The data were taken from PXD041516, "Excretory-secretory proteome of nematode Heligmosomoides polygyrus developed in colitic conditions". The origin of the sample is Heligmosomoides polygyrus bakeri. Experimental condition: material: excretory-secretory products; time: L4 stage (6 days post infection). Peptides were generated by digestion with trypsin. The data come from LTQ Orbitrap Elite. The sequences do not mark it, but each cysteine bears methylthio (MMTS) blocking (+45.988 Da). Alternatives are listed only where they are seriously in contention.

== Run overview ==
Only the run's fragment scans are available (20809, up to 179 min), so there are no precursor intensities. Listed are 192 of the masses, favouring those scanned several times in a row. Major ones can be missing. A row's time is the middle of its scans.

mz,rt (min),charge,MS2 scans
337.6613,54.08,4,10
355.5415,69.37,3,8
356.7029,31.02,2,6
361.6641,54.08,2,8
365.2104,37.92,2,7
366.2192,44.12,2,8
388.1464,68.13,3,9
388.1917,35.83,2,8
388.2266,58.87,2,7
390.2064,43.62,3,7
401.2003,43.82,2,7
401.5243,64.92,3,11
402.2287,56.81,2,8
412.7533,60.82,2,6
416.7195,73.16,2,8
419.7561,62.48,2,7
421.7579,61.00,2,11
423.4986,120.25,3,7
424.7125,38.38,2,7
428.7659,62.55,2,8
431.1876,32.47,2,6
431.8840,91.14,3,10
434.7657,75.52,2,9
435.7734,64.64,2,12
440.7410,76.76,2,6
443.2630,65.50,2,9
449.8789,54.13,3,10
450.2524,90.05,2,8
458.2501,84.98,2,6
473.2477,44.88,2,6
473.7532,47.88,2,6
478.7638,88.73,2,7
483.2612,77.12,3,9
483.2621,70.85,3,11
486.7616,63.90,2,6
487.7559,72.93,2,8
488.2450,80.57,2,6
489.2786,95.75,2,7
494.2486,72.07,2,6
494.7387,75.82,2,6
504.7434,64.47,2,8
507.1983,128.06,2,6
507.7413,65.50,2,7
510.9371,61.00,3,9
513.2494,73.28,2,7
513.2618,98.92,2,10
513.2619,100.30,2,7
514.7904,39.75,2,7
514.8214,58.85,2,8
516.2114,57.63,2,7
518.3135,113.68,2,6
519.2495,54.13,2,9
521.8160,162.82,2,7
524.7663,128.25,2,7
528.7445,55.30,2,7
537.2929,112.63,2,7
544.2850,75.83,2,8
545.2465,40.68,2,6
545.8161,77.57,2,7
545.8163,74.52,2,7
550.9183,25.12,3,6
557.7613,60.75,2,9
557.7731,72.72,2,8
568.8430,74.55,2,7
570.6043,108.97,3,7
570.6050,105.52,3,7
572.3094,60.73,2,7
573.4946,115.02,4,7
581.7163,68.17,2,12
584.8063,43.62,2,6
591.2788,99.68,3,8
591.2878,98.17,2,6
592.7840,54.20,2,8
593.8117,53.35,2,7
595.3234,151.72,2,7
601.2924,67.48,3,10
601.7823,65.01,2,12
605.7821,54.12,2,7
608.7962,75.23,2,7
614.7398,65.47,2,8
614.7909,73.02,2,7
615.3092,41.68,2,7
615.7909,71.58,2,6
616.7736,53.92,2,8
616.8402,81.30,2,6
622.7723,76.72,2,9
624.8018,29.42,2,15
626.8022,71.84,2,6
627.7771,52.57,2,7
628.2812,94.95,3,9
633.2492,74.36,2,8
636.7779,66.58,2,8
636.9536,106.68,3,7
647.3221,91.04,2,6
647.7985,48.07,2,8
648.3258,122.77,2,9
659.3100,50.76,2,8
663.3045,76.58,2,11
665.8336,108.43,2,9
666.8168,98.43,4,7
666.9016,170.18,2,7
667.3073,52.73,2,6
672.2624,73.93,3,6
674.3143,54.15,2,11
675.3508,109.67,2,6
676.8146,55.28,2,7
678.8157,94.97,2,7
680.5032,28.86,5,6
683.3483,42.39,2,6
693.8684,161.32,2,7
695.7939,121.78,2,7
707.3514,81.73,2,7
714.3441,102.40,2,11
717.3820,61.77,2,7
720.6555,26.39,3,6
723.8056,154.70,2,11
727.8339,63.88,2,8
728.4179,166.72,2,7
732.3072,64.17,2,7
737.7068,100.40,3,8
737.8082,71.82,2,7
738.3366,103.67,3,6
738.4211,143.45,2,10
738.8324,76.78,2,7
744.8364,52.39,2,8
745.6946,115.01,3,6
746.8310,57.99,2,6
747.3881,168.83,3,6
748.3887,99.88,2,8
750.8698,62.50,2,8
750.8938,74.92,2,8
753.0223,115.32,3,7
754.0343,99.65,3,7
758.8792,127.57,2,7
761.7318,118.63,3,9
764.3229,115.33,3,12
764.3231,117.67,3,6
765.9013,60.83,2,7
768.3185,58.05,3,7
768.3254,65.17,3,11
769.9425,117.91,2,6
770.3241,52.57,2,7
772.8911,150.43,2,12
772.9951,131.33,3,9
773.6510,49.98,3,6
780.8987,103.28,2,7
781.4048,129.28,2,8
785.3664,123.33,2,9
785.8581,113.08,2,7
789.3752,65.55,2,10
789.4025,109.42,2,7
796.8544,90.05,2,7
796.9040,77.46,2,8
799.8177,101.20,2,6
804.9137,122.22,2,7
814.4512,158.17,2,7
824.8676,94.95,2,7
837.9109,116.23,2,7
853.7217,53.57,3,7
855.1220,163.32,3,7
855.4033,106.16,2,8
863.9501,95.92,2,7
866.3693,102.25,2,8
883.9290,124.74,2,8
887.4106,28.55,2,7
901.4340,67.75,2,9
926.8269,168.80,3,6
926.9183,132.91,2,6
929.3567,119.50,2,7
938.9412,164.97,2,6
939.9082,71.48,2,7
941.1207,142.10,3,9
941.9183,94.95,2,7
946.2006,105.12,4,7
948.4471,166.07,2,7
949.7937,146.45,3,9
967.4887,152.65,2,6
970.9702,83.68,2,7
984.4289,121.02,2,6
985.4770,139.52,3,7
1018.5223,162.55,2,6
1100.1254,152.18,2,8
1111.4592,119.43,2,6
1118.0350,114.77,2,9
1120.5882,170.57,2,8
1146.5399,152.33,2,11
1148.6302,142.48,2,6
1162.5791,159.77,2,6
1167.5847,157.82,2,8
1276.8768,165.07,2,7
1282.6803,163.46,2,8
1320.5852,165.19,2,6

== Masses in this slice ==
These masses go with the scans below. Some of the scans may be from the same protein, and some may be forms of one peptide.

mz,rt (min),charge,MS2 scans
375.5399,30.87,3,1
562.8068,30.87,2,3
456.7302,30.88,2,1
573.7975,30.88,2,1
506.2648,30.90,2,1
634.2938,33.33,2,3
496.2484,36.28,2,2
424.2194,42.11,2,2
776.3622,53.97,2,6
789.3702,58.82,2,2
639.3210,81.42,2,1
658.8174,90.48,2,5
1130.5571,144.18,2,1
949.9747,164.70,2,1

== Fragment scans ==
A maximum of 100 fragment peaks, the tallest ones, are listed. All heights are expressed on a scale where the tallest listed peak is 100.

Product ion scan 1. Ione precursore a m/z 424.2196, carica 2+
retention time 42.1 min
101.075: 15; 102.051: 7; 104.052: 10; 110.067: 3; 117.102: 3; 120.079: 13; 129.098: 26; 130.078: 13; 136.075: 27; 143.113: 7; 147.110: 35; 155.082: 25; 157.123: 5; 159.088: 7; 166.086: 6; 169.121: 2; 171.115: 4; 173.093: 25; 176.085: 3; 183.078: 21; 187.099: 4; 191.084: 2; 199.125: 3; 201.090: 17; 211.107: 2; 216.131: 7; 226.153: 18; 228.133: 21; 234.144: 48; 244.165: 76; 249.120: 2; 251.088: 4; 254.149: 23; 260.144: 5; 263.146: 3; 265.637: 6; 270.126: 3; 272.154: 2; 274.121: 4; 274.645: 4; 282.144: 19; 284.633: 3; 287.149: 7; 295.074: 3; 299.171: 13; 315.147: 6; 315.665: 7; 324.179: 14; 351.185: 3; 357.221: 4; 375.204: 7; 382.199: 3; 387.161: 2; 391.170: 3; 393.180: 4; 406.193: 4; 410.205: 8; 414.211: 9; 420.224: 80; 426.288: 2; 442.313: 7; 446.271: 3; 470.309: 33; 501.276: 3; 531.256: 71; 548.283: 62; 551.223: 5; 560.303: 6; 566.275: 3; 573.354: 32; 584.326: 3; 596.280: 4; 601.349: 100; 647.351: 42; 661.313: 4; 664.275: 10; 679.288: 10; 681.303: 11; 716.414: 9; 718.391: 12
What each peak is: 234.144 (y2), 420.224 (y3), 548.283 (y4), 274.645 (y4(2+)), 647.351 (y5), 324.179 (y5(2+)), 718.391 (y6), 531.256 (y4-NH3), 265.637 (y4-H2O(2+)), 315.665 (y5-NH3(2+)), 351.185 (y6-NH3(2+)), 183.078 (b2-H2O), 282.144 (b3-H2O), 410.205 (b4-H2O), 596.280 (b5-H2O), 173.093 (a2), 299.171 (int(AVQ)), 414.211 (int(VQW))
Rank 1: EAVQWSK (confident)
From: Apyrase-3 (apy-3, G4WZX9)

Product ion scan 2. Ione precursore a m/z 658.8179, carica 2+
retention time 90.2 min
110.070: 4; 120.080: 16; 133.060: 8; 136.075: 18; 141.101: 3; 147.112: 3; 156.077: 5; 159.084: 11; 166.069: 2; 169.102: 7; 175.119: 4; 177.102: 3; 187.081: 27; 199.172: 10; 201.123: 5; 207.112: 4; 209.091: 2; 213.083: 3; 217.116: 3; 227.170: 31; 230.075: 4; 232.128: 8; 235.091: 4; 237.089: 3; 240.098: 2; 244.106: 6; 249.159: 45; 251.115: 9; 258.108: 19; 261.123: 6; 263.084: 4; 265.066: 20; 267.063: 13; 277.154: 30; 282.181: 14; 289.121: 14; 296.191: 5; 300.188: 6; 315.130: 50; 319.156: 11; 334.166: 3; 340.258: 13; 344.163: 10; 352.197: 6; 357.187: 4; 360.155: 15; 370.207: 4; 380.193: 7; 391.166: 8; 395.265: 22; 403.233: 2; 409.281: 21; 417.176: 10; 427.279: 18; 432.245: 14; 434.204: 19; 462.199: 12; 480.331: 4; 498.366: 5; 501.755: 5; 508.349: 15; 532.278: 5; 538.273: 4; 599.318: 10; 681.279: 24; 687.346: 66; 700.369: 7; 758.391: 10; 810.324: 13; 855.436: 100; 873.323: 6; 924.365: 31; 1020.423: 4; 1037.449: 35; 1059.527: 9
What each peak is: 156.077 (y1), 370.207 (y3), 687.346 (y6), 758.391 (y7), 855.436 (y8), 501.755 (y9(2+)), 1059.527 (y10), 258.108 (b3), 315.130 (b4), 462.199 (b5), 352.197 (y3-H2O), 240.098 (b3-H2O), 434.204 (a5), 532.278 (int(PGYLT)), 599.318 (int(PAPGYL)), 110.070 (immonium H), 120.080 (immonium F), 136.075 (immonium Y)
Rank 1: DAAGFPAPGYLTH (confident)
From: Apyrase-3 (apy-3, G4WZX9)

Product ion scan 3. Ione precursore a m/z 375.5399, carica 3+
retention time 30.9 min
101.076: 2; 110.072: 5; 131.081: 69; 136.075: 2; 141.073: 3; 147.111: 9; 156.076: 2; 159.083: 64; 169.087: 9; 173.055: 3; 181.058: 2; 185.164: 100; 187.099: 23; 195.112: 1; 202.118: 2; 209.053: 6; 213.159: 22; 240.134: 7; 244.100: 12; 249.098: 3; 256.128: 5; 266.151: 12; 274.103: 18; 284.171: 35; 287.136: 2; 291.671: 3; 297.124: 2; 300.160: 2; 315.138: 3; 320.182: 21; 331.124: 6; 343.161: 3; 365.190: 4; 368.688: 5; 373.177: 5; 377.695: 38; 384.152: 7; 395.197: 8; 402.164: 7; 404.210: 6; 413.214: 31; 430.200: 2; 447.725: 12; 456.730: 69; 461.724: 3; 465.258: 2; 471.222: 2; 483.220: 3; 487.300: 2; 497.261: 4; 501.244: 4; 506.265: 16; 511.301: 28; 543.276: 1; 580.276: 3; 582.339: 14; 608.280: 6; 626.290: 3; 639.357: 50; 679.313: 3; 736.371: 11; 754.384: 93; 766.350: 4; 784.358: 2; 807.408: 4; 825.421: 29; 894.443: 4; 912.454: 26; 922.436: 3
What each peak is: 147.111 (y1), 284.171 (y2), 511.301 (y4), 582.339 (y5), 291.671 (y5(2+)), 639.357 (y6), 320.182 (y6(2+)), 754.384 (y7), 377.695 (y7(2+)), 825.421 (y8), 413.214 (y8(2+)), 912.454 (y9), 456.730 (y9(2+)), 506.265 (y10(2+)), 213.159 (b2), 543.276 (b6), 736.371 (y7-H2O), 368.688 (y7-H2O(2+)), 807.408 (y8-H2O), 404.210 (y8-H2O(2+)), 894.443 (y9-H2O), 447.725 (y9-H2O(2+)), 497.261 (y10-H2O(2+)), 185.164 (a2), 173.055 (int(DG)), 274.103 (int(SAD)), 331.124 (int(SADG)), 343.161 (int(DGAV)), 365.190 (int(VQH)), 110.072 (immonium H)
Rank 1: IVSADGAVQHK (confident)
From: Apyrase-3 (apy-3, G4WZX9)

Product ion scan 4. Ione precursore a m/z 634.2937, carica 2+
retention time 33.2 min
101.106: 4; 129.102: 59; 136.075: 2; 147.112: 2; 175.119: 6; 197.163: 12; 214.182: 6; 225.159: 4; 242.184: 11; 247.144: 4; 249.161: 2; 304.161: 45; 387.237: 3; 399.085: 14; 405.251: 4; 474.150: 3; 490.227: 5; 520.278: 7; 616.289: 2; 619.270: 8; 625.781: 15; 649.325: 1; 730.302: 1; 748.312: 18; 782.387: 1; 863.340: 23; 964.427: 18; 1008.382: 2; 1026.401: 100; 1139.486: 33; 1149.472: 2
What each peak is: 175.119 (y1), 304.161 (y2), 490.227 (y4), 619.270 (y5), 748.312 (y6), 863.340 (y7), 1026.401 (y8), 1139.486 (y9), 242.184 (b2), 405.251 (b3), 520.278 (b4), 649.325 (b5), 964.427 (b8), 730.302 (y6-H2O), 1008.382 (y8-H2O), 225.159 (b2-NH3), 387.237 (b3-H2O), 101.106 (a1), 625.781 (precursor-NH3(2+)), 136.075 (immonium Y)
Rank 1: KIYDEEADER (confident)
From: Apyrase-3 (apy-3, G4WZX9)

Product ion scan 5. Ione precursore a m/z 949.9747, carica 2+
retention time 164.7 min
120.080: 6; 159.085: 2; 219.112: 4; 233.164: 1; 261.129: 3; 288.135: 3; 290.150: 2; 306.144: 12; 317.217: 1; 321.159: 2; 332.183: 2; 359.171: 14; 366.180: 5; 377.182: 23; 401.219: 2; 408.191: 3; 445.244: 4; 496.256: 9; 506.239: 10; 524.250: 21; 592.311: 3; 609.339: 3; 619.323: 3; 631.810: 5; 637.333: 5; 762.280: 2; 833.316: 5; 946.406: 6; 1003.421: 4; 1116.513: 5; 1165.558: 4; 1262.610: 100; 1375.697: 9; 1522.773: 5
What each peak is: 317.217 (y3), 1165.558 (y11), 1262.610 (y12), 631.810 (y12(2+)), 1375.697 (y13), 1522.773 (y14), 306.144 (b3), 377.182 (b4), 524.250 (b5), 637.333 (b6), 288.135 (b3-H2O), 359.171 (b4-H2O), 506.239 (b5-H2O), 619.323 (b6-H2O), 496.256 (a5), 609.339 (a6), 219.112 (int(AF)), 290.150 (int(AFA)), 366.180 (int(FAF)), 120.080 (immonium F)
Rank 1: SAFAFIPGTCDELALGIK (fairly confident)
From: Apyrase-3 (apy-3, G4WZX9)

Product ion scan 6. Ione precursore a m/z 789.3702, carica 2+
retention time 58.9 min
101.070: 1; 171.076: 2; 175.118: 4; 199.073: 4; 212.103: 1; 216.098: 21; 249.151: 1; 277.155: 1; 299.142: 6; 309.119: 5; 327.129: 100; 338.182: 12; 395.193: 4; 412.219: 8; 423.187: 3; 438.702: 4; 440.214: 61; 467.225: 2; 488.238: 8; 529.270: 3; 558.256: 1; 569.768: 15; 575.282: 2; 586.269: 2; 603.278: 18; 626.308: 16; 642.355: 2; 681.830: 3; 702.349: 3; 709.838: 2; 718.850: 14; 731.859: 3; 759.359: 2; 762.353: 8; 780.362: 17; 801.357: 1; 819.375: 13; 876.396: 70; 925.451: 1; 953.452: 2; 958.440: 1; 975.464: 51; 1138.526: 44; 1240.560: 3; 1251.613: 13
What each peak is: 175.118 (y1), 338.182 (y2), 467.225 (y3), 762.353 (y6), 819.375 (y7), 876.396 (y8), 438.702 (y8(2+)), 975.464 (y9), 488.238 (y9(2+)), 1138.526 (y10), 569.768 (y10(2+)), 1251.613 (y11), 626.308 (y11(2+)), 718.850 (y13(2+)), 199.073 (b2), 327.129 (b3), 440.214 (b4), 603.278 (b5), 702.349 (b6), 953.452 (b9), 1240.560 (b12), 801.357 (y7-H2O), 958.440 (y9-NH3), 681.830 (y12-NH3(2+)), 709.838 (y13-H2O(2+)), 309.119 (b3-H2O), 423.187 (b4-NH3), 171.076 (a2), 412.219 (a4), 575.282 (a5), 925.451 (a9), 780.362 (precursor-H2O(2+)), 277.155 (int(LY)), 101.070 (immonium Q)
Rank 1: [Delta:H(2)C(2)]-DGQLYVGGHGTEYR (fairly confident)
From: Apyrase-3 (apy-3, G4WZX9)

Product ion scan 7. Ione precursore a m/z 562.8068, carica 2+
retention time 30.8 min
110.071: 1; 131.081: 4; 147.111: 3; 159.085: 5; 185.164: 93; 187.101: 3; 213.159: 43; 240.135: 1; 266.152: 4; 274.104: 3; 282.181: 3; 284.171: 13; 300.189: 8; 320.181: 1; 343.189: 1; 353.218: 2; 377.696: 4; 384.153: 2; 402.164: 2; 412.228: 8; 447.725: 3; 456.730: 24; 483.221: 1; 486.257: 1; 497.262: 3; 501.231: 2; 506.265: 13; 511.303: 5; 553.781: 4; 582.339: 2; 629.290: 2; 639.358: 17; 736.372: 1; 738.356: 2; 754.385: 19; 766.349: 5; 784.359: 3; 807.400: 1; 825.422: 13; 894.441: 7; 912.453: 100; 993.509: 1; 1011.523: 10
Same neutral mass as scan 3, in a different charge state and at about the same time. Shared peaks include scan 3's y6, y6(2+), y7, y7(2+), y8, y9, y9(2+) and y10(2+).
What each peak is: 147.111 (y1), 284.171 (y2), 412.228 (y3), 511.303 (y4), 582.339 (y5), 639.358 (y6), 320.181 (y6(2+)), 754.385 (y7), 377.696 (y7(2+)), 825.422 (y8), 912.453 (y9), 456.730 (y9(2+)), 1011.523 (y10), 506.265 (y10(2+)), 213.159 (b2), 300.189 (b3), 486.257 (b5), 736.372 (y7-H2O), 894.441 (y9-H2O), 447.725 (y9-H2O(2+)), 993.509 (y10-H2O), 497.262 (y10-H2O(2+)), 282.181 (b3-H2O), 353.218 (b4-H2O), 185.164 (a2), 274.104 (int(SAD)), 110.071 (immonium H)
Rank 1: IVSADGAVQHK (confident)
From: Apyrase-3 (apy-3, G4WZX9)

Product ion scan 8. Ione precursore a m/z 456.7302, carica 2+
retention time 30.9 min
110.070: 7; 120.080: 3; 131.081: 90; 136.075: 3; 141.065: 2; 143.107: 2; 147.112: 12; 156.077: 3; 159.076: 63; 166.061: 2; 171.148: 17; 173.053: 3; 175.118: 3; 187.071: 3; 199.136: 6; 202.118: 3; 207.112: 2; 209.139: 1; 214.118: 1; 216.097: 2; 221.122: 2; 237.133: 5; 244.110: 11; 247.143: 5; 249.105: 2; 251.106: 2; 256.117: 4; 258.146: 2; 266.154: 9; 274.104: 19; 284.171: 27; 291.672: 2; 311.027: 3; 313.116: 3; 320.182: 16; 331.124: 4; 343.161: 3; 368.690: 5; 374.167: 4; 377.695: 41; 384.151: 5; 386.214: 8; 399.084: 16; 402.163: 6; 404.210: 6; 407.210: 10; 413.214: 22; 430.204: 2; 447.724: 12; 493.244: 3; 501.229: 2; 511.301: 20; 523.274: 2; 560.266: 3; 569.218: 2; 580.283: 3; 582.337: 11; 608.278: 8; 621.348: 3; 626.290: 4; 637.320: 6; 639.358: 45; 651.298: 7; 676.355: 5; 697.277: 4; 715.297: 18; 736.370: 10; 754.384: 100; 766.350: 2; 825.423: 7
Relative to scan 3, this peptide measures about 212.15 Da lighter. Shared peaks include that scan's y5, y5(2+), y6, y6(2+), y7, y7(2+), y8 and y8(2+). Moved by the same mass: that scan's b6 to 331.124 (b4 here).
What each peak is: 147.112 (y1), 284.171 (y2), 511.301 (y4), 582.337 (y5), 291.672 (y5(2+)), 639.358 (y6), 320.182 (y6(2+)), 754.384 (y7), 377.695 (y7(2+)), 825.423 (y8), 413.214 (y8(2+)), 159.076 (b2), 274.104 (b3), 331.124 (b4), 402.163 (b5), 501.229 (b6), 766.350 (b8), 736.370 (y7-H2O), 368.690 (y7-H2O(2+)), 404.210 (y8-H2O(2+)), 141.065 (b2-H2O), 313.116 (b4-H2O), 384.151 (b5-H2O), 131.081 (a2), 374.167 (a5), 447.724 (precursor-H2O(2+)), 187.071 (int(AD)), 343.161 (int(DGAV)), 110.070 (immonium H)
Rank 1: SADGAVQHK (confident)
From: Apyrase-3 (apy-3, G4WZX9)

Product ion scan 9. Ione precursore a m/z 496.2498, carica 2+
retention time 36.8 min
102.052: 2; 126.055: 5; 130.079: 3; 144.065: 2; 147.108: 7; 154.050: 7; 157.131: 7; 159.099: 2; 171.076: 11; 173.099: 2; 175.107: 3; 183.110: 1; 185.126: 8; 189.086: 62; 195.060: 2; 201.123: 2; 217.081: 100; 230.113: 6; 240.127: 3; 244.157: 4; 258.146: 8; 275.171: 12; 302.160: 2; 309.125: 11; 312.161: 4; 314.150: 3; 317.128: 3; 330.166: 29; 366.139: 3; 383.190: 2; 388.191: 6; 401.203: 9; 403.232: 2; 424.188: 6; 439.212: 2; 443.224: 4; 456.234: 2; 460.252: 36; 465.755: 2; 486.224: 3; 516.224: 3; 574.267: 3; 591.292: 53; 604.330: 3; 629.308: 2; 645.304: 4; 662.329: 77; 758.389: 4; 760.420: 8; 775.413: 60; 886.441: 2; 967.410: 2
What each peak is: 275.171 (y2), 403.232 (y3), 460.252 (y4), 591.292 (y5), 662.329 (y6), 775.413 (y7), 217.081 (b2), 330.166 (b3), 401.203 (b4), 258.146 (y2-NH3), 443.224 (y4-NH3), 574.267 (y5-NH3), 645.304 (y6-NH3), 758.389 (y7-NH3), 886.441 (y8-H2O), 383.190 (b4-H2O), 189.086 (a2), 185.126 (int(LA)), 317.128 (int(MGQ))
Rank 1: SELAMGQQK (confident)
From: SCP domain-containing protein (HPBE_LOCUS19704, A0A183GC36)

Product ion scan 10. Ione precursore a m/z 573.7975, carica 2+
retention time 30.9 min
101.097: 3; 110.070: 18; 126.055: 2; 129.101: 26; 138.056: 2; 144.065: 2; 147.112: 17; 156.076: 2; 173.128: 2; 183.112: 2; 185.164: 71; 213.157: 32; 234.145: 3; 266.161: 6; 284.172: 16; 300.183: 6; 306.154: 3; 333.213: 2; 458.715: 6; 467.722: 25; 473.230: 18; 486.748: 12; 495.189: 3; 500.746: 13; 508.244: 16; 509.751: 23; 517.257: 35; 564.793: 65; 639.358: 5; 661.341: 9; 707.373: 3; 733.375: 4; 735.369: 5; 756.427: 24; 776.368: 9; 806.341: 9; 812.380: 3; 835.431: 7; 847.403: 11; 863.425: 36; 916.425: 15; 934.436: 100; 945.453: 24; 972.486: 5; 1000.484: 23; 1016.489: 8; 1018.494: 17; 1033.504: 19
Compared with scan 7, the neutral mass is about 21.98 Da heavier. Recurring here: that scan's b2, y1, y2 and y6. Shifted by that mass, divided by the ion's charge: that scan's y7 to 776.368, y8 to 847.403, y9 to 934.436, y9(2+) to 467.722, y10 to 1033.504.
What each peak is: 147.112 (y1), 284.172 (y2), 639.358 (y6), 776.368 (y7), 847.403 (y8), 934.436 (y9), 467.722 (y9(2+)), 1033.504 (y10), 517.257 (y10(2+)), 213.157 (b2), 735.369 (b8), 863.425 (b9), 1000.484 (b10), 500.746 (b10(2+)), 129.101 (y1-H2O), 266.161 (y2-H2O), 916.425 (y9-H2O), 458.715 (y9-H2O(2+)), 185.164 (a2), 707.373 (a8), 835.431 (a9), 972.486 (a10), 564.793 (precursor-H2O(2+)), 110.070 (immonium H)
Rank 1: IVSADGAVQHK + a sodium ion in place of a proton (+21.982 Da) (site open) (fairly confident)
From: Apyrase-3 (apy-3, G4WZX9)

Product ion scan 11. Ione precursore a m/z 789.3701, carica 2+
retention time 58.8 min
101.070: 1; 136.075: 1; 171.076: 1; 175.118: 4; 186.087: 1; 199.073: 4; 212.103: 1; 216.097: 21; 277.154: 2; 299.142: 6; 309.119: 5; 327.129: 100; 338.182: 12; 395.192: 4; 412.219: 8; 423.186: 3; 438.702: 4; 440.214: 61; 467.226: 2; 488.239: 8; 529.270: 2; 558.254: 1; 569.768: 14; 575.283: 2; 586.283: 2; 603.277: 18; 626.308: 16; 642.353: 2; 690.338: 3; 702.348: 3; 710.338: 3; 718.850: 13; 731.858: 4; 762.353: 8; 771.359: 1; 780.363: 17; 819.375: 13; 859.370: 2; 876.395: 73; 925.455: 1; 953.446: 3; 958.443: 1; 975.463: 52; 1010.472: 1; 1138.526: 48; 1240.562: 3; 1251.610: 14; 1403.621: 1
The same precursor as scan 6 and at about the same time. Shared peaks include scan 6's y8(2+), y9, y9(2+), y10, y10(2+), y11, y11(2+) and y13(2+).
What each peak is: 175.118 (y1), 338.182 (y2), 467.226 (y3), 762.353 (y6), 819.375 (y7), 876.395 (y8), 438.702 (y8(2+)), 975.463 (y9), 488.239 (y9(2+)), 1138.526 (y10), 569.768 (y10(2+)), 1251.610 (y11), 626.308 (y11(2+)), 690.338 (y12(2+)), 718.850 (y13(2+)), 199.073 (b2), 327.129 (b3), 440.214 (b4), 603.277 (b5), 702.348 (b6), 953.446 (b9), 1010.472 (b10), 1240.562 (b12), 1403.621 (b13), 859.370 (y8-NH3), 958.443 (y9-NH3), 710.338 (y13-NH3(2+)), 309.119 (b3-H2O), 423.186 (b4-NH3), 171.076 (a2), 412.219 (a4), 575.283 (a5), 925.455 (a9), 780.363 (precursor-H2O(2+)), 186.087 (int(GQ)), 277.154 (int(LY)), 101.070 (immonium Q), 136.075 (immonium Y)
Rank 1: [Delta:H(2)C(2)]-DGQLYVGGHGTEYR (leaning)
From: Apyrase-3 (apy-3, G4WZX9), if the peptide is right

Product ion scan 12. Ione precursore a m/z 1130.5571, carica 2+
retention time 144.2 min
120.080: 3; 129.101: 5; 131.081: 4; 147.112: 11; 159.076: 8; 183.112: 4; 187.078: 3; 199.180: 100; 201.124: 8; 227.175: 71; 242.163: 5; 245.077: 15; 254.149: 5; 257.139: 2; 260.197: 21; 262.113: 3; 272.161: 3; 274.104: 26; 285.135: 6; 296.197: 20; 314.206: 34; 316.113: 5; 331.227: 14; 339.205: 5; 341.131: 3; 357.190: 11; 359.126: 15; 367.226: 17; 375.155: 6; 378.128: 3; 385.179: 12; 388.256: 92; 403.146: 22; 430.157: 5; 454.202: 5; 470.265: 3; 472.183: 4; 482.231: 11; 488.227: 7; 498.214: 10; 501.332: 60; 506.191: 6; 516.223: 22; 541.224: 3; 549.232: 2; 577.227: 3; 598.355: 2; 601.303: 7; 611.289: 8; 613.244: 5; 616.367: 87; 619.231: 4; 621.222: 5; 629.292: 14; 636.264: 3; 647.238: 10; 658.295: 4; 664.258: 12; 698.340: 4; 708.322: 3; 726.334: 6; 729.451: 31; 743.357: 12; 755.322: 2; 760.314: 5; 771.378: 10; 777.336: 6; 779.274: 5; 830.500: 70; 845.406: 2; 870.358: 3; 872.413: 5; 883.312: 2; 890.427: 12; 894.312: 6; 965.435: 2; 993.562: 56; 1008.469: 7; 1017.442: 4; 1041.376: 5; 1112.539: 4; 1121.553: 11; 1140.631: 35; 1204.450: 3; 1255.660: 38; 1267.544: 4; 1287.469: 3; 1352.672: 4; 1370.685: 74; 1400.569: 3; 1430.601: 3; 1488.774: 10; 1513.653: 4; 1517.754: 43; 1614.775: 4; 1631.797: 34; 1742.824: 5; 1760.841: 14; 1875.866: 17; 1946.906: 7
What each peak is: 147.112 (y1), 260.197 (y2), 388.256 (y4), 616.367 (y6), 729.451 (y7), 830.500 (y8), 993.562 (y9), 1140.631 (y10), 1255.660 (y11), 1370.685 (y12), 1517.754 (y13), 1631.797 (y14), 1760.841 (y15), 1875.866 (y16), 1946.906 (y17), 227.175 (b2), 314.206 (b3), 743.357 (b7), 890.427 (b8), 1267.544 (b11), 1430.601 (b12), 129.101 (y1-H2O), 598.355 (y6-H2O), 1352.672 (y12-H2O), 1614.775 (y14-NH3), 1742.824 (y15-H2O), 965.435 (y17-NH3(2+)), 1008.469 (y18-H2O(2+)), 296.197 (b3-H2O), 726.334 (b7-NH3), 872.413 (b8-H2O), 1513.653 (b13-H2O), 199.180 (a2), 1121.553 (precursor-H2O(2+)), 131.081 (int(SA-CO)), 159.076 (int(SA)), 183.112 (int(IS-H2O)), 201.124 (int(IS)), 245.077 (int(DE)), 254.149 (int(ISA-H2O)), 272.161 (int(ISA)), 274.104 (int(SAD)), 316.113 (int(ADE)), 378.128 (int(FDD)), 403.146 (int(SADE)), 430.157 (int(ADEN)), 506.191 (int(DENF)), 120.080 (immonium F)
Rank 1: IISADENFDDFYTIDIGALK (confident)
From: Apyrase-3 (apy-3, G4WZX9)

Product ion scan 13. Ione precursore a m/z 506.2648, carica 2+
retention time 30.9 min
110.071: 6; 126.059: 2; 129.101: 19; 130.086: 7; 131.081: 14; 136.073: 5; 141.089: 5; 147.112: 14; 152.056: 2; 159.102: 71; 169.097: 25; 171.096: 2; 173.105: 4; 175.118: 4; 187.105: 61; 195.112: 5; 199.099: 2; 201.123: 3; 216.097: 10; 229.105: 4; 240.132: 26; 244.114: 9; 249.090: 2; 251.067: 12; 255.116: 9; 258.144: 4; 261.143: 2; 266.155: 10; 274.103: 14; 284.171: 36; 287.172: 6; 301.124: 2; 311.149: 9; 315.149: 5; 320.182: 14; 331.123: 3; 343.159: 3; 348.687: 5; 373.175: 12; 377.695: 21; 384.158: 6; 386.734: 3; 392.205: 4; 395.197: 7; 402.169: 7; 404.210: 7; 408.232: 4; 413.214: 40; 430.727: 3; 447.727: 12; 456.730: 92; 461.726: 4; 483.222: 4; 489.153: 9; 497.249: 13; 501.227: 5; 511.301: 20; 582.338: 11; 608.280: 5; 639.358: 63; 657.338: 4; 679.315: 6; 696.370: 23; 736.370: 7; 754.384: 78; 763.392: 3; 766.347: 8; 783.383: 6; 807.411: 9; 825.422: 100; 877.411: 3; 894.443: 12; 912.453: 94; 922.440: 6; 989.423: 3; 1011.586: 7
Against scan 8, the neutral mass is about 99.07 Da heavier. Shared peaks include that scan's y4, y5, y6, y6(2+), y7, y7(2+), y8 and y8(2+). Moved by the same mass: that scan's b2 to 258.144 (b3 here), b3 to 373.175 (b4 here), b5 to 501.227 (b6 here).
What each peak is: 147.112 (y1), 284.171 (y2), 511.301 (y4), 582.338 (y5), 639.358 (y6), 320.182 (y6(2+)), 754.384 (y7), 377.695 (y7(2+)), 825.422 (y8), 413.214 (y8(2+)), 912.453 (y9), 456.730 (y9(2+)), 187.105 (b2), 258.144 (b3), 373.175 (b4), 501.227 (b6), 129.101 (y1-H2O), 130.086 (y1-NH3), 736.370 (y7-H2O), 807.411 (y8-H2O), 404.210 (y8-H2O(2+)), 894.443 (y9-H2O), 447.727 (y9-H2O(2+)), 169.097 (b2-H2O), 240.132 (b3-H2O), 483.222 (b6-H2O), 274.103 (int(SAD)), 331.123 (int(SADG)), 343.159 (int(DGAV)), 110.071 (immonium H)
Rank 1: VSADGAVQHK (confident)
From: Apyrase-3 (apy-3, G4WZX9)

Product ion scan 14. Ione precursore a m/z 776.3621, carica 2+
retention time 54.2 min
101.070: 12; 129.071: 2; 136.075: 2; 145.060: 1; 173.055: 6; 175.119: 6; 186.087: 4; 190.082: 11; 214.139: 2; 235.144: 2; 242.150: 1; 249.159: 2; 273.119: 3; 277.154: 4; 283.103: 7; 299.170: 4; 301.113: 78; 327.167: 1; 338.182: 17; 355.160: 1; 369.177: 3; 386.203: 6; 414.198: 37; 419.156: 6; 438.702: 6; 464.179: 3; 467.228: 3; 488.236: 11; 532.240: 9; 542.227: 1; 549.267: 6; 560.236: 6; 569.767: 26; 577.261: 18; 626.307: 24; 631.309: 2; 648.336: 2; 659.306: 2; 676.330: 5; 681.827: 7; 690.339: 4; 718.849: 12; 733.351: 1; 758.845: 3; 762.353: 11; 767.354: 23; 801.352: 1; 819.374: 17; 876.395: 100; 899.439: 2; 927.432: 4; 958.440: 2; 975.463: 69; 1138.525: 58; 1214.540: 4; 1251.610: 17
Compared with scan 6, the neutral mass is about 26.02 Da lighter. Shared peaks include scan 6's y8(2+), y9, y9(2+), y10, y10(2+), y11, y11(2+) and y13(2+). Shifted by that mass: that scan's b2 to 173.055, b3 to 301.113, b4 to 414.198, b5 to 577.261, b6 to 676.330.
What each peak is: 175.119 (y1), 338.182 (y2), 467.228 (y3), 762.353 (y6), 819.374 (y7), 876.395 (y8), 438.702 (y8(2+)), 975.463 (y9), 488.236 (y9(2+)), 1138.525 (y10), 569.767 (y10(2+)), 1251.610 (y11), 626.307 (y11(2+)), 690.339 (y12(2+)), 718.849 (y13(2+)), 173.055 (b2), 301.113 (b3), 414.198 (b4), 577.261 (b5), 676.330 (b6), 733.351 (b7), 927.432 (b9), 1214.540 (b12), 958.440 (y9-NH3), 681.827 (y12-NH3(2+)), 283.103 (b3-H2O), 560.236 (b5-NH3), 659.306 (b6-NH3), 145.060 (a2), 273.119 (a3), 386.203 (a4), 549.267 (a5), 648.336 (a6), 899.439 (a9), 767.354 (precursor-H2O(2+)), 186.087 (int(GQ)), 242.150 (int(QL)), 249.159 (int(LY-CO)), 277.154 (int(LY)), 299.170 (int(GQL)), 101.070 (immonium Q), 136.075 (immonium Y)
Rank 1: DGQLYVGGHGTEYR (confident)
From: Apyrase-3 (apy-3, G4WZX9)

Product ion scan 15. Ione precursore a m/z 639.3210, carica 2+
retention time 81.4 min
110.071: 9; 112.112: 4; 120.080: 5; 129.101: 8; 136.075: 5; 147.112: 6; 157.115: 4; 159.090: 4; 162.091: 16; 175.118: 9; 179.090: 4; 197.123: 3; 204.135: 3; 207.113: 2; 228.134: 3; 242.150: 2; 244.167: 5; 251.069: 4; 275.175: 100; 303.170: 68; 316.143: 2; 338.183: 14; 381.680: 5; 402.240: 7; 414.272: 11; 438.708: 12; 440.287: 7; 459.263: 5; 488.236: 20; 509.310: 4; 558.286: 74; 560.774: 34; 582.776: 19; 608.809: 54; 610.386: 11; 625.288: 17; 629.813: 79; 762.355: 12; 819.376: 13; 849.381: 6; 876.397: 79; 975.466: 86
What each peak is: no ion series assigned
Rank 1: no reliable match

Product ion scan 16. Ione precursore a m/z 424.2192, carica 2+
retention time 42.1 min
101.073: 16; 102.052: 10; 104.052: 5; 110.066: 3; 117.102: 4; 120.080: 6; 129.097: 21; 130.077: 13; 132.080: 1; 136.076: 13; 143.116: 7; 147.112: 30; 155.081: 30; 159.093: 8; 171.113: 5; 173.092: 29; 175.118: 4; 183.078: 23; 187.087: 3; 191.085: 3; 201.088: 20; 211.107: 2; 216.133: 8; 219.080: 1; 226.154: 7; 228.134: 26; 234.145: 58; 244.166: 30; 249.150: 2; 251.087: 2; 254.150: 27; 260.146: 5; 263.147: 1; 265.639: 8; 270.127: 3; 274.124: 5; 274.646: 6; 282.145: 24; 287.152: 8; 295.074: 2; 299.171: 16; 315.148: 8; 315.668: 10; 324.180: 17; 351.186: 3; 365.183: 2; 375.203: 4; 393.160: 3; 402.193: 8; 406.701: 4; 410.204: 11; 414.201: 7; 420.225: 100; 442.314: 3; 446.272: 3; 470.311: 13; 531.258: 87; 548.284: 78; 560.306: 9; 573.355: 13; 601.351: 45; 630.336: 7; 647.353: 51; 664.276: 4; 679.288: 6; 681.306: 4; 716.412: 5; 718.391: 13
The same precursor as scan 1 and at about the same time. Shared peaks include that scan's y2, y3, y4, y4(2+), y5, y5(2+) and y6.
What each peak is: 147.112 (y1), 234.145 (y2), 420.225 (y3), 548.284 (y4), 274.646 (y4(2+)), 647.353 (y5), 324.180 (y5(2+)), 718.391 (y6), 201.088 (b2), 216.133 (y2-H2O), 531.258 (y4-NH3), 265.639 (y4-H2O(2+)), 315.668 (y5-NH3(2+)), 351.186 (y6-NH3(2+)), 183.078 (b2-H2O), 282.145 (b3-H2O), 410.204 (b4-H2O), 173.092 (a2), 171.113 (int(AV)), 228.134 (int(VQ)), 287.152 (int(QW-CO)), 299.171 (int(AVQ)), 315.148 (int(QW)), 101.073 (immonium Q), 159.093 (immonium W)
Rank 1: EAVQWSK (confident)
From: Apyrase-3 (apy-3, G4WZX9)

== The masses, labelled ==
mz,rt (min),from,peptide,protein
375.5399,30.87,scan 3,IVSADGAVQHK,apy-3
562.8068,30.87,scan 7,IVSADGAVQHK,apy-3
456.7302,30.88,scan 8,SADGAVQHK,apy-3
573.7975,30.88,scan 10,"IVSADGAVQHK and a sodium ion in place of a proton (+21.982 Da), position not fixed by the fragments",apy-3
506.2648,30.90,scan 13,VSADGAVQHK,apy-3
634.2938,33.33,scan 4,KIYDEEADER,apy-3
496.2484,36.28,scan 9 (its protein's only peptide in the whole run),SELAMGQQK,SCP domain-containing protein (A0A183GC36) (rests on one peptide)
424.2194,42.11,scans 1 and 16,EAVQWSK,apy-3
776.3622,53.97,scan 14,DGQLYVGGHGTEYR,apy-3
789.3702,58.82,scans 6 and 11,[Delta:H(2)C(2)]-DGQLYVGGHGTEYR,apy-3
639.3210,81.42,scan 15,unlabelled,-
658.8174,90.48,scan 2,DAAGFPAPGYLTH,apy-3
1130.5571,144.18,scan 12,IISADENFDDFYTIDIGALK,apy-3
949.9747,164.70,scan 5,SAFAFIPGTCDELALGIK,apy-3

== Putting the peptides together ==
- Scans 1, 2, 3, 4, 5, 6, 7, 8, 10, 12, 13, 14 and 16: 9 peptides of Apyrase-3 (apy-3, G4WZX9). These scans cover residues 159-172, 188-198, 209-228, 243-252, 258-277 and 284-301 of its 343 residues. Scan 11 may belong here too.